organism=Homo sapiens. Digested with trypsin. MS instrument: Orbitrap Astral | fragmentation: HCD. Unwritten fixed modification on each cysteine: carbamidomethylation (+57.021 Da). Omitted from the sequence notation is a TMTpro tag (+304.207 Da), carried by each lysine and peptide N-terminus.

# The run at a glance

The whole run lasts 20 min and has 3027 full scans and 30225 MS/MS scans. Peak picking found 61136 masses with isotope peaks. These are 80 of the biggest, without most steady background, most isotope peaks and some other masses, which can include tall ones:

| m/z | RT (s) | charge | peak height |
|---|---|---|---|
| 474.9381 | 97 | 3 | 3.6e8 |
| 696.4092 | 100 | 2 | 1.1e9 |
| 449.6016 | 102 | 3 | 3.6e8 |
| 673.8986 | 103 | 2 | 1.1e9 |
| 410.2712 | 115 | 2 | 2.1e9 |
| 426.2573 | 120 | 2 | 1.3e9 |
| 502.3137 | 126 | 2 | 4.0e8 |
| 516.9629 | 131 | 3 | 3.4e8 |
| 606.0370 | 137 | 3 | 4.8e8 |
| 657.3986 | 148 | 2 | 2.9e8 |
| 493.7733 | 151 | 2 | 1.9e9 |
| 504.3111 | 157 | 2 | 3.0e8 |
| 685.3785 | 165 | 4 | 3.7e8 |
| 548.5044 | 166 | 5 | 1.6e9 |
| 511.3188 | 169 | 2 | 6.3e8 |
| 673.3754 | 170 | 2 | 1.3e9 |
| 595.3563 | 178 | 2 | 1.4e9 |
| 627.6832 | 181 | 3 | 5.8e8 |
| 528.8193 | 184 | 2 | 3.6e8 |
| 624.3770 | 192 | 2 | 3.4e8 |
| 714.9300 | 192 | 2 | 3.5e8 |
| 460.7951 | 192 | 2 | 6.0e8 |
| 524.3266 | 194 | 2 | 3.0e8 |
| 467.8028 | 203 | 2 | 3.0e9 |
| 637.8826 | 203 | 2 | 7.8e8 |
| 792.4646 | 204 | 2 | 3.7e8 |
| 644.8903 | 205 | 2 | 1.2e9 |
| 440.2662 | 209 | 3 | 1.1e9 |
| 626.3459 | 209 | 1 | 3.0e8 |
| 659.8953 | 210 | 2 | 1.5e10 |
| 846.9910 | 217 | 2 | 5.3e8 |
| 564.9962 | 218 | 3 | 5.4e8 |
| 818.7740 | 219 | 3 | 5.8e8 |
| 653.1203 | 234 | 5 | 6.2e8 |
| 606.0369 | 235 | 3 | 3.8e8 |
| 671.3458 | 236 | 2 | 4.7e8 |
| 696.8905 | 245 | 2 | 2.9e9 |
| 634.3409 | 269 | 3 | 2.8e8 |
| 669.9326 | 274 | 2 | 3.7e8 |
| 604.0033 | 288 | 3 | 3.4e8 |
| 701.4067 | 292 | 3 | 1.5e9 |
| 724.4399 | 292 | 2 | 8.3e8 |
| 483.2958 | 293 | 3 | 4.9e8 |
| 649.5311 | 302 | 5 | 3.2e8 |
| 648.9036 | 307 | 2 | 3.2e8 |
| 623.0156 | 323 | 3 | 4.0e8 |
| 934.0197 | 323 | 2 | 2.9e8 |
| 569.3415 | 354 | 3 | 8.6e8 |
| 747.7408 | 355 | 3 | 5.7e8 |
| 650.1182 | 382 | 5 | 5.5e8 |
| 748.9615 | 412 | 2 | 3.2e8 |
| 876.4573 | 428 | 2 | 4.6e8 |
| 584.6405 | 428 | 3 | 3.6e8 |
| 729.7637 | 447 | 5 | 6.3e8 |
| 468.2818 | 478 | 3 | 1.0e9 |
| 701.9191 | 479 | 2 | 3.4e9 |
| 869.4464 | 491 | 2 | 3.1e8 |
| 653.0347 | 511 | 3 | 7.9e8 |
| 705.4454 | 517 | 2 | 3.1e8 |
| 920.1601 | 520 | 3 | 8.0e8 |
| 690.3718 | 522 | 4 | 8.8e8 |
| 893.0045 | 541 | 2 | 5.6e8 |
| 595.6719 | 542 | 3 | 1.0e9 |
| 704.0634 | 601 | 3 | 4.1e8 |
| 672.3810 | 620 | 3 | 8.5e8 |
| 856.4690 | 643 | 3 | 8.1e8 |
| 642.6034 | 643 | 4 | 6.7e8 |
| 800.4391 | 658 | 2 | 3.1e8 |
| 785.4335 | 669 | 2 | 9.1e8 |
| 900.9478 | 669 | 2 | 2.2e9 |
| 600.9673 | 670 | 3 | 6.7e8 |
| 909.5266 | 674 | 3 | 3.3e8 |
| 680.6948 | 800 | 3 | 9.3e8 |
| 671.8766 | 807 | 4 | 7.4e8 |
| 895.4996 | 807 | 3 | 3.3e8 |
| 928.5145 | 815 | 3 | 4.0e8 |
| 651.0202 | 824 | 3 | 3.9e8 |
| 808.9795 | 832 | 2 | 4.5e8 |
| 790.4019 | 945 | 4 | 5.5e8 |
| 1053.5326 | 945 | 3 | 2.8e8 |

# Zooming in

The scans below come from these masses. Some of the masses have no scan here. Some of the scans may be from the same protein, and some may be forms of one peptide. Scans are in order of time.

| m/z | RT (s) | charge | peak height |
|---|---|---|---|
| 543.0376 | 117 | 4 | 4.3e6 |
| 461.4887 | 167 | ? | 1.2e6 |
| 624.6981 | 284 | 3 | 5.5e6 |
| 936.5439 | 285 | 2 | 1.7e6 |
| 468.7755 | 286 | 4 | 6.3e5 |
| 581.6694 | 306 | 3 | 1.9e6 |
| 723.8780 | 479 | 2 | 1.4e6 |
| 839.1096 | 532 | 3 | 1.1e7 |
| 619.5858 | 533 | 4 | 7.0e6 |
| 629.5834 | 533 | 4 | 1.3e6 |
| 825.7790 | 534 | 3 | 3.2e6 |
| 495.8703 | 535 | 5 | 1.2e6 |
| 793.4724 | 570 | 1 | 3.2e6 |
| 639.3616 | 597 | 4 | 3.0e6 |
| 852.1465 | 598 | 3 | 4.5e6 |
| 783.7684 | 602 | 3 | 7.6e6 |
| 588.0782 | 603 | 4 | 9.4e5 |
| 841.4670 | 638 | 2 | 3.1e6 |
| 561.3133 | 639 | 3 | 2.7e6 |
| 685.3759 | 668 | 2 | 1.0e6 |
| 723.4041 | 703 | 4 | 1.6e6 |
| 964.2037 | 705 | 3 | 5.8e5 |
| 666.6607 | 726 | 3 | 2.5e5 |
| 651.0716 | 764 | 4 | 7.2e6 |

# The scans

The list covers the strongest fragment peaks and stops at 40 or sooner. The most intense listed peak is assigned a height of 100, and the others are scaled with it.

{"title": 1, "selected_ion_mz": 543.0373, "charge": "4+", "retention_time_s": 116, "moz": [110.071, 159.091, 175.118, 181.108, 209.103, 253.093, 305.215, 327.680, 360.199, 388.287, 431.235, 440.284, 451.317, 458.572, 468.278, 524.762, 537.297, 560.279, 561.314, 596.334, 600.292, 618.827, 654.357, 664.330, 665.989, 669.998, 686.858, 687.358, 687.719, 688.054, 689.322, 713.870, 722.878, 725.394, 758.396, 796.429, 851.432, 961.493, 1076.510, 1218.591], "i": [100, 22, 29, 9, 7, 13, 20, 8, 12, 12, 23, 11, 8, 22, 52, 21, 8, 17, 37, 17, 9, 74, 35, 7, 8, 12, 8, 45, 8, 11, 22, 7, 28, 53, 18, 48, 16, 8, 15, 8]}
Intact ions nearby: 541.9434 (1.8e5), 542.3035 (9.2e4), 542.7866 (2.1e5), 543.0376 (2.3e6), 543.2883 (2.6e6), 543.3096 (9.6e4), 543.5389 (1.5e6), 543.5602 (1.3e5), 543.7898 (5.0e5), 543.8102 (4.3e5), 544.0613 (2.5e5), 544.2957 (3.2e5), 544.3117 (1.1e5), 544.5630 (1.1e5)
Plausible peptides:
* YWAAHDKEEAANR	99%
Source protein: Contactin-1 (CNTN1, Q12860)
Annotated peaks:
mz,ion
175.12,y1+
360.20,y3+
431.24,y4+
560.28,y5+
689.32,y6+
561.31,y7++
618.83,y8++
687.36,y9++
458.57,y9+++
722.88,y10++
758.40,y11++
851.43,y12++
468.28,b1+
654.36,b2+
725.39,b3+
796.43,b4+
524.76,b6++
537.30,b8+++
713.87,y10-H2O++
440.28,a1+
181.11,int(AH-CO)
209.10,int(AH)
253.09,int(HD)
110.07,imm. H
159.09,imm. W
305.22,intact tag

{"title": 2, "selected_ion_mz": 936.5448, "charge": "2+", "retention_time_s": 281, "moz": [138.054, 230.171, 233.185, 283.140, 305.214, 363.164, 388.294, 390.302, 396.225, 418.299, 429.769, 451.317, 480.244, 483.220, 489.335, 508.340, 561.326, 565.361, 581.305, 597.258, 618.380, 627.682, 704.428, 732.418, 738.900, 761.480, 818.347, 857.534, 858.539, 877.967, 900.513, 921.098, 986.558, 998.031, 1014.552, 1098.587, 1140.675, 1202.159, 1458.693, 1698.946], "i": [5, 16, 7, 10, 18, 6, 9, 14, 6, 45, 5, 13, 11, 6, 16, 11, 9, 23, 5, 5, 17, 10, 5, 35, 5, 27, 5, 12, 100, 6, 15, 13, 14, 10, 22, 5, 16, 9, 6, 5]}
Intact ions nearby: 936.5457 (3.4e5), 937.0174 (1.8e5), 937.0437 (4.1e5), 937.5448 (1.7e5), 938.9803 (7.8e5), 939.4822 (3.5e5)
Plausible peptides:
* IAENPANPPVGGK	99%
Source protein: WASH complex subunit 2C (WASHC2C, Q9Y4E1) (or a close relative)
Annotated peaks:
mz,ion
451.32,y1+
508.34,y2+
565.36,y3+
761.48,y5+
858.54,y6+
429.77,y6++
1140.68,y9+
418.30,b1+
489.34,b2+
618.38,b3+
732.42,b4+
900.51,b6+
1014.55,b7+
390.30,a1+
704.43,a4+
986.56,a7+
283.14,int(NPA)
305.21,intact tag

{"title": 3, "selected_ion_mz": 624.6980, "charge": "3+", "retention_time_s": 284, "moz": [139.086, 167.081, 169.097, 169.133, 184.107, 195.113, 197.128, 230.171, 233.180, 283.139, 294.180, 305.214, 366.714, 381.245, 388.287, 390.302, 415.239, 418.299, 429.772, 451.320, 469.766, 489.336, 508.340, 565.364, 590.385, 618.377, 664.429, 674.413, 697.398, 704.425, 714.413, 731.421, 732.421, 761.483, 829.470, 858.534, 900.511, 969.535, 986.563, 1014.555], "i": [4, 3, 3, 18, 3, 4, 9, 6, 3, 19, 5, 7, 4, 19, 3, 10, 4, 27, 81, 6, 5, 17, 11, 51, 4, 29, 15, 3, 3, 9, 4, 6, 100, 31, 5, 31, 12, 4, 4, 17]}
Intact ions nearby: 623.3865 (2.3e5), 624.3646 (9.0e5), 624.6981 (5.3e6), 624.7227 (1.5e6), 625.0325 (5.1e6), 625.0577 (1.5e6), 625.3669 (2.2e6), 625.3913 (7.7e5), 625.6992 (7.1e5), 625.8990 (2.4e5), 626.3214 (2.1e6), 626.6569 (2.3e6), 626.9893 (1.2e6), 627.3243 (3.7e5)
Same neutral mass as scan 2, at another charge and at about the same time. Shared peaks include that scan's b6+, b7+, y1+, y2+, y3+, y5+, y6+ and y6++.
Plausible peptides:
* IAENPANPPVGGK	99%
Source protein: WASH complex subunit 2C (WASHC2C, Q9Y4E1) (or a close relative)
Annotated peaks:
mz,ion
451.32,y1+
508.34,y2+
565.36,y3+
664.43,y4+
761.48,y5+
381.25,y5++
858.53,y6+
429.77,y6++
418.30,b1+
489.34,b2+
618.38,b3+
732.42,b4+
829.47,b5+
900.51,b6+
1014.56,b7+
714.41,b4-H2O+
390.30,a1+
590.39,a3+
704.43,a4+
986.56,a7+
169.10,int(PA)
169.13,int(PV-CO)
195.11,int(PP)
197.13,int(PV)
283.14,int(NPA)
294.18,int(PPV)
305.21,intact tag

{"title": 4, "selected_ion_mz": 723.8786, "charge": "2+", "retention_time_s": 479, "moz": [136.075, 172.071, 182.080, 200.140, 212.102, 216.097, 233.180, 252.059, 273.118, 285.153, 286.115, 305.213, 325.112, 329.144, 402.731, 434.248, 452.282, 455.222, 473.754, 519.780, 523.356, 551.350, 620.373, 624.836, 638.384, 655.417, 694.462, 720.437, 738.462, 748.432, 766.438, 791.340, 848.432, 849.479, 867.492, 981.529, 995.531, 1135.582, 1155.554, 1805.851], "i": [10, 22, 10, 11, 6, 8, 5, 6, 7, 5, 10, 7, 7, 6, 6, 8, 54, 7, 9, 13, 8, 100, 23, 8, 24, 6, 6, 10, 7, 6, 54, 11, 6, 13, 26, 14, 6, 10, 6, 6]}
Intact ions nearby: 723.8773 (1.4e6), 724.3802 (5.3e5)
Plausible peptides:
* FVSQTNGNLY	99%
Source protein: Contactin-1 (CNTN1, Q12860)
Annotated peaks:
mz,ion
182.08,y1+
452.28,b1+
551.35,b2+
638.38,b3+
766.44,b4+
867.49,b5+
981.53,b6+
620.37,b3-H2O+
748.43,b4-H2O+
849.48,b5-H2O+
523.36,a2+
172.07,int(NG)
216.10,int(SQ)
273.12,int(TNG)
285.15,int(GNL)
286.12,int(NGN)
136.08,imm. Y
305.21,intact tag

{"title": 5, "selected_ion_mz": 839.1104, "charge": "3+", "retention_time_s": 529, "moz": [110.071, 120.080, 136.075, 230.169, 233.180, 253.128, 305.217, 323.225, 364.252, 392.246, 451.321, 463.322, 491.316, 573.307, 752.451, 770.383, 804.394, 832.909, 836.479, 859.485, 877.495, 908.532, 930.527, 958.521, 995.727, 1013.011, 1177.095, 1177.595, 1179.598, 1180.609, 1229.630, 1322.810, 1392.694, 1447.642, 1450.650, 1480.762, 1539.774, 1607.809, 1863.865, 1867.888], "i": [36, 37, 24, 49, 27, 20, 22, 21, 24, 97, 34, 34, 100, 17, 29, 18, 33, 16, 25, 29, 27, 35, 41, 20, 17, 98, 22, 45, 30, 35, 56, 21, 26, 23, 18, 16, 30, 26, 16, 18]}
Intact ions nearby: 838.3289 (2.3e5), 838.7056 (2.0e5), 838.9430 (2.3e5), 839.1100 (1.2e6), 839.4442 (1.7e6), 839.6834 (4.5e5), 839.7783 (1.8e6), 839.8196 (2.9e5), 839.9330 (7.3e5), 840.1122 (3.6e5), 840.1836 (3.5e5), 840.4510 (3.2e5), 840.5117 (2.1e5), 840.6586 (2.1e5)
Plausible peptides:
* SVPTSTVFYPSDGVATEK + a sodium ion in place of a proton (+21.982 Da) (site open)	90%
Source protein: Transketolase (TKT, P29401)
Annotated peaks:
mz,ion
451.32,y1+
752.45,y4+
908.53,y6+
1229.63,y9+
1392.69,y10+
1539.77,y11+
770.38,y11++
1013.01,y16++
392.25,b1+
491.32,b2+
877.50,b6+
1607.81,b12+
859.49,b6-H2O+
364.25,a1+
463.32,a2+
120.08,imm. F
136.08,imm. Y
305.22,intact tag

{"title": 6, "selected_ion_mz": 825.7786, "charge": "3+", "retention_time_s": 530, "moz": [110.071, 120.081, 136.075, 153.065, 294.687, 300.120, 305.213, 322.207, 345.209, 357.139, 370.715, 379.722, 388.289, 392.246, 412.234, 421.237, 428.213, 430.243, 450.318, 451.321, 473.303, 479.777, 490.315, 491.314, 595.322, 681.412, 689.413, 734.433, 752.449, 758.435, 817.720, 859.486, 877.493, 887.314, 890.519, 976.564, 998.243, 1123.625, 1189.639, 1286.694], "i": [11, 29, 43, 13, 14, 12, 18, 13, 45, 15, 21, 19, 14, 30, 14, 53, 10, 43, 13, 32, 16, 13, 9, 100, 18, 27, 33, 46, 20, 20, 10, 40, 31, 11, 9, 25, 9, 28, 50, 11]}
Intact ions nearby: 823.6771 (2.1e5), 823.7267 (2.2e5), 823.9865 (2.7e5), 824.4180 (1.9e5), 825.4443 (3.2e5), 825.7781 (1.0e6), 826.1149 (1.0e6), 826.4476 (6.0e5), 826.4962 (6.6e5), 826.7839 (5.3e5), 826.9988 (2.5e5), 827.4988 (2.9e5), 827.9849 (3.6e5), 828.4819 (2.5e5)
Plausible peptides: none found

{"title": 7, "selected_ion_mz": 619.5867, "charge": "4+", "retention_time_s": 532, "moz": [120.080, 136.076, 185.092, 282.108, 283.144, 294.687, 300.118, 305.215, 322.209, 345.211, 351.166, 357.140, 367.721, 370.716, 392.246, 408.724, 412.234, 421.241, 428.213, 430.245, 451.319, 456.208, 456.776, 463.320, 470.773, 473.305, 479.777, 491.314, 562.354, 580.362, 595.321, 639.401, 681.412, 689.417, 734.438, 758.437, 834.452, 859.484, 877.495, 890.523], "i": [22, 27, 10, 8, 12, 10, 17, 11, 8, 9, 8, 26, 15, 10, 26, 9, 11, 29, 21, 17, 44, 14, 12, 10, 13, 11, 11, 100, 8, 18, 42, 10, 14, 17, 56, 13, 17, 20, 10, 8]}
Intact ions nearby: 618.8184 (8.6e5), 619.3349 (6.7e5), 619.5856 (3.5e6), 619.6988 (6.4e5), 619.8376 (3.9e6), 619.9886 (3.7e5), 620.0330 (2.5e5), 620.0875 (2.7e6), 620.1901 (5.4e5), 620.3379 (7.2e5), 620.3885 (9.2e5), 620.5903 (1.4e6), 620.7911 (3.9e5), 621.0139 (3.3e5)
Plausible peptides: not identified

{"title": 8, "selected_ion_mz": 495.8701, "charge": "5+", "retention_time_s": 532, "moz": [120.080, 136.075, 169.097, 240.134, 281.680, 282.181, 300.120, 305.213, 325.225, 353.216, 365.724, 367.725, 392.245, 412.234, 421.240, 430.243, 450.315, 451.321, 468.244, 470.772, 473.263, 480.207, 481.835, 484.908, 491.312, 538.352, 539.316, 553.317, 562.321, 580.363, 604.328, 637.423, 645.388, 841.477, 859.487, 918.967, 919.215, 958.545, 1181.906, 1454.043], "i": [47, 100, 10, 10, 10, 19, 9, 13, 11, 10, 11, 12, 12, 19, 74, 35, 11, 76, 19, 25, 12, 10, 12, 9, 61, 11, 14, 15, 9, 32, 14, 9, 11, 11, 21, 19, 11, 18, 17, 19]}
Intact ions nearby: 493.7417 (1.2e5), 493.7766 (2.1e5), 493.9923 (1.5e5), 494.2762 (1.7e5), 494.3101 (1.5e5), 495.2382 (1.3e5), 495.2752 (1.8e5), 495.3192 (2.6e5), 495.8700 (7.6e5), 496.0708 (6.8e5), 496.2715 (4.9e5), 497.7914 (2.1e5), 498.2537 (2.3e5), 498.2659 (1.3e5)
Plausible peptides:
* SVPT(-18.01)STVFYPSDGVATEK	15%
* SVPTST(-18.01)VFYPSDGVATEK	15%
* SVPTS(-18.01)TVFYPSDGVATEK	10%
The fragments leave the site open.
Source protein: Transketolase (TKT, P29401), if the peptide is right
Annotated peaks, taking the likeliest candidate:
mz,ion
451.32,y1+
580.36,y2+
604.33,y9++
392.25,b1+
491.31,b2+
859.49,b6+
958.55,b7+
281.68,y2-H2O++
367.73,y4-H2O++
841.48,b6-H2O+
300.12,int(PSD)
468.24,int(PT(-18.01)STV)
120.08,imm. F
136.08,imm. Y
305.21,intact tag

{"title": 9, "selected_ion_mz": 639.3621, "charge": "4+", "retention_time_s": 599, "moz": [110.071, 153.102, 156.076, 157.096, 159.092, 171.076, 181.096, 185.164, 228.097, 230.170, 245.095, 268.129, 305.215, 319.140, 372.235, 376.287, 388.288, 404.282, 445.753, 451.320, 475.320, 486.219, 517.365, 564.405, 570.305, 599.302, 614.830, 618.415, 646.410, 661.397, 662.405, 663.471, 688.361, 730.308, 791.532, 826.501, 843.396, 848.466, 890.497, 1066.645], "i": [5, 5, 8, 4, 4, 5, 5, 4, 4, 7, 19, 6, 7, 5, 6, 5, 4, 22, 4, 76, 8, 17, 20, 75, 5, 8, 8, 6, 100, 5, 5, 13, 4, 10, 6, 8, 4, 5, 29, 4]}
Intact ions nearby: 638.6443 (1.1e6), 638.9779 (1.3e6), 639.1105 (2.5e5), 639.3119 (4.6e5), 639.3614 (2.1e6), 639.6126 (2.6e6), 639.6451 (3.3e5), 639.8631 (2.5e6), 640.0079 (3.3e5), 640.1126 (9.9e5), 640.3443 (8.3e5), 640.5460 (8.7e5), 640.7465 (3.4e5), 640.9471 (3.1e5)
Plausible peptides:
* VLEPM(+15.99)PSTAEISTSGAVLK	99%
Source protein: Contactin-1 (CNTN1, Q12860)
Annotated peaks:
mz,ion
451.32,y1+
564.41,y2+
663.47,y3+
791.53,y5+
1066.65,y8+
404.28,b1+
517.37,b2+
646.41,b3+
890.50,b5+
826.50,b5-CH4SO+
376.29,a1+
618.42,a3+
245.10,int(PM(+15.99))
486.22,int(PSTAE)
599.30,int(PSTAEI)
305.22,intact tag

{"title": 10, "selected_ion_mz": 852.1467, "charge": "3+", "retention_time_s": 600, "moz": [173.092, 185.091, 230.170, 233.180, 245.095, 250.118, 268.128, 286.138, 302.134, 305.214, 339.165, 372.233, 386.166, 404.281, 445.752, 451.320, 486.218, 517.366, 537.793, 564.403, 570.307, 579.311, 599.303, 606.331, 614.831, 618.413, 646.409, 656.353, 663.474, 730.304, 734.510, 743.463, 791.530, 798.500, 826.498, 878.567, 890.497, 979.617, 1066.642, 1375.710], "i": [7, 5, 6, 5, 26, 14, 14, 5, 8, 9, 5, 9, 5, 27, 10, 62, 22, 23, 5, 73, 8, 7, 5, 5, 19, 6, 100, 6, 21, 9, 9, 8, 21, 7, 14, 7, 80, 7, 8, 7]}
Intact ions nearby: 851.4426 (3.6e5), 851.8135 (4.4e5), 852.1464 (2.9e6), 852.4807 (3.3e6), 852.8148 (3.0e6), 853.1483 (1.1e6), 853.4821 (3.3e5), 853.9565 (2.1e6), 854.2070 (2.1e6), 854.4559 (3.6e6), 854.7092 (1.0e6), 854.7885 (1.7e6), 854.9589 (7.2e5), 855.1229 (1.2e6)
Same neutral mass as scan 9, at another charge and at about the same time. Shared peaks include that scan's b2+, b3+, b5+, y1+, y2+, y3+, y5+ and y8+.
Plausible peptides:
* VLEPM(+15.99)PSTAEISTSGAVLK	99%
Source protein: Contactin-1 (CNTN1, Q12860)
Annotated peaks:
mz,ion
451.32,y1+
564.40,y2+
663.47,y3+
734.51,y4+
791.53,y5+
878.57,y6+
979.62,y7+
1066.64,y8+
404.28,b1+
517.37,b2+
646.41,b3+
743.46,b4+
890.50,b5+
1375.71,b10+
826.50,b5-CH4SO+
618.41,a3+
173.09,int(TA)
185.09,int(PS)
245.10,int(PM(+15.99))
268.13,int(PST-H2O)
286.14,int(PST)
302.13,int(TAE)
486.22,int(PSTAE)
599.30,int(PSTAEI)
305.21,intact tag

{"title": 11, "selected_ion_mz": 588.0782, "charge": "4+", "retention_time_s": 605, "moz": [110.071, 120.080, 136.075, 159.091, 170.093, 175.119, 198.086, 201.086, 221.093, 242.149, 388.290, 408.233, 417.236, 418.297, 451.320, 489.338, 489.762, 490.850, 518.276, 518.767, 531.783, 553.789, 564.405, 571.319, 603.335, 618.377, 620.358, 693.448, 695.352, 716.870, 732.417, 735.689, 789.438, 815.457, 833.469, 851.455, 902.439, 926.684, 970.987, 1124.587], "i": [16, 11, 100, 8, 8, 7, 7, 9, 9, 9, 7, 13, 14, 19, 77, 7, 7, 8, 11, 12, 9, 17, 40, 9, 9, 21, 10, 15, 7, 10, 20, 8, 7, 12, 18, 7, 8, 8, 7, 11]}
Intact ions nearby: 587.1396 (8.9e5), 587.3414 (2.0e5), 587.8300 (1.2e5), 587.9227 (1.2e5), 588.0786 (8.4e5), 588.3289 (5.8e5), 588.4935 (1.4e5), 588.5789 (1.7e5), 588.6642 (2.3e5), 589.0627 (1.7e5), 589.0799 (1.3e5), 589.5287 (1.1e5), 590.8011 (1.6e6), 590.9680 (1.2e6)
Plausible peptides:
* IAENTYGAIYANAELK	99%
Source protein: Contactin-1 (CNTN1, Q12860)
Annotated peaks:
mz,ion
451.32,y1+
564.41,y2+
693.45,y3+
418.30,b1+
489.34,b2+
618.38,b3+
732.42,b4+
833.47,b5+
1124.59,b8+
815.46,b5-H2O+
201.09,int(AE)
221.09,int(YG)
242.15,int(GAI)
136.08,imm. Y

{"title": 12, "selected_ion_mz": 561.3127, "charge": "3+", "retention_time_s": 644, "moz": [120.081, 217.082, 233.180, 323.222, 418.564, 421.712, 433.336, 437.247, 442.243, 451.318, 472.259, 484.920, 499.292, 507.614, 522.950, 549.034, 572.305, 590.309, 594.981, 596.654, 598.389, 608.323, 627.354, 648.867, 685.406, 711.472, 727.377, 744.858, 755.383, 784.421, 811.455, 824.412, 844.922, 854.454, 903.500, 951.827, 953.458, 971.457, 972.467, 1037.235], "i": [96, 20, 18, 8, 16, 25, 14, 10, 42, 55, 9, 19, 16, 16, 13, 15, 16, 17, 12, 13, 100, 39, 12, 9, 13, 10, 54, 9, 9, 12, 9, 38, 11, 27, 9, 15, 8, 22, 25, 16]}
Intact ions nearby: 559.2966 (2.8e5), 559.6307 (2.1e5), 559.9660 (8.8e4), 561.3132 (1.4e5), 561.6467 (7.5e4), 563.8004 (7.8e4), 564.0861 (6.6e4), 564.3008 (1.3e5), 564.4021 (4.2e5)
Plausible peptides:
* N(+0.98)STFSEIFK	98%
Source protein: Transketolase (TKT, P29401)
Annotated peaks:
mz,ion
451.32,y1+
598.39,y2+
711.47,y3+
608.32,b3+
755.38,b4+
971.46,b6+
590.31,b3-H2O+
824.41,b5-H2O+
953.46,b6-H2O+
217.08,int(SE)
120.08,imm. F
972.47,b6+ M+1

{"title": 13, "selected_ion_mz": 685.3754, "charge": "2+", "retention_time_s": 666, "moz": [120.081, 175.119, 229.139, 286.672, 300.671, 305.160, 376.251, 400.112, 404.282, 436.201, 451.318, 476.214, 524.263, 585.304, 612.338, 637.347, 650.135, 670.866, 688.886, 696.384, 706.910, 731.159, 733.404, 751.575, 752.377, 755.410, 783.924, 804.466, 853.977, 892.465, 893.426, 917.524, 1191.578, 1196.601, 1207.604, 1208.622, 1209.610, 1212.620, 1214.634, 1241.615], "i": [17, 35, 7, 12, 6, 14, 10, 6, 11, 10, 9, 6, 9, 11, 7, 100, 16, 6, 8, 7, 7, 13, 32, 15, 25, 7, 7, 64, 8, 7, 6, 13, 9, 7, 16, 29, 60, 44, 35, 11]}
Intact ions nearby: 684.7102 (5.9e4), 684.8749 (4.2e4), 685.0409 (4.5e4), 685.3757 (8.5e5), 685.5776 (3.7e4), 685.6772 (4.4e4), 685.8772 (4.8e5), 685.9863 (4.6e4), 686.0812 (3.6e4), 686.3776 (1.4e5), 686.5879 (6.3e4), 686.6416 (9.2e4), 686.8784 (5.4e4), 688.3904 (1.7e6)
Plausible peptides:
* ALEDLAMFR	98%
Source protein: Transketolase (TKT, P29401) (or a close relative)
Annotated peaks:
mz,ion
175.12,y1+
524.26,y4+
637.35,y5+
752.38,y6+
376.25,b1+
733.40,b4+
917.52,b6+
305.16,y2-NH3+
436.20,y3-NH3+
120.08,imm. F

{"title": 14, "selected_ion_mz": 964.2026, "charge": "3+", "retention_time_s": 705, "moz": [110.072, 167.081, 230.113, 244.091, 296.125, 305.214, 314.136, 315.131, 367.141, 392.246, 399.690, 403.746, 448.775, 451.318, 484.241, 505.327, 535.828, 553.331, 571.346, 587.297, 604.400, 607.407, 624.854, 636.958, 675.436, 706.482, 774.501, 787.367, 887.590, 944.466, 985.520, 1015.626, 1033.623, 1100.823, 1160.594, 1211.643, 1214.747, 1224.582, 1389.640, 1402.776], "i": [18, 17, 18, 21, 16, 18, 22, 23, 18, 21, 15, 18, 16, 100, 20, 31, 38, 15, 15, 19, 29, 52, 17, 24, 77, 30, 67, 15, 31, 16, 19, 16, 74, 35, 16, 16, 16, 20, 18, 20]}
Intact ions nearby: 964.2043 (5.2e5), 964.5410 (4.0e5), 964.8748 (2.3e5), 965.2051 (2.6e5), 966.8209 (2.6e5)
Plausible peptides:
* SLVAVINSAQDAPSEAPTEVGVK	99%
Source protein: Contactin-1 (CNTN1, Q12860)
Annotated peaks:
mz,ion
451.32,y1+
607.41,y3+
706.48,y4+
1033.62,y7+
392.25,b1+
505.33,b2+
604.40,b3+
675.44,b4+
774.50,b5+
887.59,b6+
1402.78,b11+
1015.63,y7-H2O+
244.09,int(QD)
296.13,int(PSE-H2O)
314.14,int(PSE)
315.13,int(AQD)
484.24,int(PTEVG)
305.21,intact tag

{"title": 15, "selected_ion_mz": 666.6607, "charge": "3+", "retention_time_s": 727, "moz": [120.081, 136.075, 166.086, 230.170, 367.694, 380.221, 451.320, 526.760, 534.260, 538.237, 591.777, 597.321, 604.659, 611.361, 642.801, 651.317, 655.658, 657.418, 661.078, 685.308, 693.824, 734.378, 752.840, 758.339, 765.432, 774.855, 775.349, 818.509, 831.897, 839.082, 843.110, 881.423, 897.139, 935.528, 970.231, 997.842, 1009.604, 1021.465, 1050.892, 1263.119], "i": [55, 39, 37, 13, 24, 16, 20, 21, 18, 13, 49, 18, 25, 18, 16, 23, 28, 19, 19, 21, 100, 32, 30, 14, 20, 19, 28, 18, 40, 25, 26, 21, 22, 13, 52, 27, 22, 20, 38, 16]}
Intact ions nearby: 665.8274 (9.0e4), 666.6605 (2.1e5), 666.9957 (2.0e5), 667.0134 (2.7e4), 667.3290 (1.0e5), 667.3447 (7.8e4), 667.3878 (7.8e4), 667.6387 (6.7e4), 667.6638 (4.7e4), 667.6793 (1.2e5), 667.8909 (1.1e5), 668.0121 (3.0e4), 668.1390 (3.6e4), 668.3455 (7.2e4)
Plausible peptides:
* EYHYGNNFGYIVAF	99%
Source protein: Contactin-1 (CNTN1, Q12860)
Annotated peaks:
mz,ion
166.09,y1+
597.32,b2+
734.38,b3+
367.69,b3++
591.78,b7++
693.82,b9++
775.35,b10++
831.90,b11++
881.42,b12++
685.31,b9-NH3++
120.08,imm. F
136.08,imm. Y

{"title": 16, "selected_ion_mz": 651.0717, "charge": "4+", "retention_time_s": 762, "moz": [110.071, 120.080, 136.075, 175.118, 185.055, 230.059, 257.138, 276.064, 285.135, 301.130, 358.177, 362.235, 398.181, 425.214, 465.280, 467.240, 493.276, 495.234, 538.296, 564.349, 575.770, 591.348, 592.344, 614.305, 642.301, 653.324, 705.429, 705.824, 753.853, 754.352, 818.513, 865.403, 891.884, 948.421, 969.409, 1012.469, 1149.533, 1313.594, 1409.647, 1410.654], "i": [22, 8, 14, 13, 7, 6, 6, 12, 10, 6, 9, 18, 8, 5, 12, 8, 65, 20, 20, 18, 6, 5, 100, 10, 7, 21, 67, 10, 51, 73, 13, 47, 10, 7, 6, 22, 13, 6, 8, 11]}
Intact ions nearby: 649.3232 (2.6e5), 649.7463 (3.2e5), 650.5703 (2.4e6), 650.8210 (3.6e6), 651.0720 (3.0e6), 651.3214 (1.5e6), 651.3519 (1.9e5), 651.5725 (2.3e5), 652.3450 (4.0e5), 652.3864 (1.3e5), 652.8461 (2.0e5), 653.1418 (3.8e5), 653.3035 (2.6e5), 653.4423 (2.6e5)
Plausible peptides:
* GMVLLCDPPYHFPDDLSYR as its M+2 isotope	99%
Source protein: Contactin-1 (CNTN1, Q12860)
Annotated peaks:
mz,ion
175.12,y1+
425.21,y3+
538.30,y4+
653.32,y5+
865.40,y7+
1012.47,y8+
1149.53,y9+
1409.65,y11+
753.85,y12++
362.24,b1+
493.28,b2+
592.34,b3+
705.43,b4+
818.51,b5+
465.28,a2+
564.35,a3+
257.14,int(HF-CO)
276.06,int(CD)
285.14,int(HF)
301.13,int(YH)
358.18,int(PPY)
398.18,int(PYH)
495.23,int(PPYH)
642.30,int(PPYHF)
110.07,imm. H
120.08,imm. F
136.08,imm. Y
754.35,y12++ M+1
1410.65,y11+ M+1

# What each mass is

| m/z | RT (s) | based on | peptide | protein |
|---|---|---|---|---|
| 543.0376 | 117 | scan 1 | YWAAHDKEEAANR | CNTN1 |
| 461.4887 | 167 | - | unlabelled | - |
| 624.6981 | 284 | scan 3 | IAENPANPPVGGK | WASHC2C (or a close relative) |
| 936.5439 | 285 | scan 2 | IAENPANPPVGGK | WASHC2C (or a close relative) |
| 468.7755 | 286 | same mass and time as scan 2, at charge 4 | IAENPANPPVGGK | WASHC2C (or a close relative) |
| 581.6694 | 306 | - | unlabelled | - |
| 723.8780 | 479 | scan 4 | FVSQTNGNLY | CNTN1 |
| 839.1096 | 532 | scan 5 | SVPTSTVFYPSDGVATEK and a sodium ion in place of a proton (+21.982 Da), position not fixed by the fragments | TKT |
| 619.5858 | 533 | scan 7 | unlabelled | - |
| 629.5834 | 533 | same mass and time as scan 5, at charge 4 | SVPTSTVFYPSDGVATEK with a sodium ion in place of a proton (+21.982 Da); the site is not settled | TKT |
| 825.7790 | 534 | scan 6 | unlabelled | - |
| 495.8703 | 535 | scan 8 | SVPT(-18.01)STVFYPSDGVATEK (only a guess) | TKT, if the peptide is right |
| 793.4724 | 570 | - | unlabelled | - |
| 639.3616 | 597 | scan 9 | VLEPM(+15.99)PSTAEISTSGAVLK | CNTN1 |
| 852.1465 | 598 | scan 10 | VLEPM(+15.99)PSTAEISTSGAVLK | CNTN1 |
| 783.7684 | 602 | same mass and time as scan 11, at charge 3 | IAENTYGAIYANAELK | CNTN1 |
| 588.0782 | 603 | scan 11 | IAENTYGAIYANAELK | CNTN1 |
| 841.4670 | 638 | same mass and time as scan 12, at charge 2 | N(+0.98)STFSEIFK | TKT |
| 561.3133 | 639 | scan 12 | N(+0.98)STFSEIFK | TKT |
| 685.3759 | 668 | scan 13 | ALEDLAMFR | TKT (or a close relative) |
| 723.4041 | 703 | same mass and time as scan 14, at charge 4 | SLVAVINSAQDAPSEAPTEVGVK | CNTN1 |
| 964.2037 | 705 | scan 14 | SLVAVINSAQDAPSEAPTEVGVK | CNTN1 |
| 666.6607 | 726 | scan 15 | EYHYGNNFGYIVAF | CNTN1 |
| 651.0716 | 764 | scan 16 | GMVLLCDPPYHFPDDLSYR as its M+2 isotope | CNTN1 |

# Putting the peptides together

- Scans 1, 4, 9, 10, 11, 14, 15 and 16: 7 peptides of Contactin-1 (CNTN1, Q12860). These scans cover residues 153-171, 188-197, 278-296, 392-407, 733-746, 796-818 and 844-856 of its 1018 residues.
- Scans 5, 12 and 13: 3 peptides of Transketolase (TKT, P29401). These scans cover residues 344-352 and 430-456 of its 623 residues. 1 of the peptides could also come from a close relative. Scan 8 may belong here too.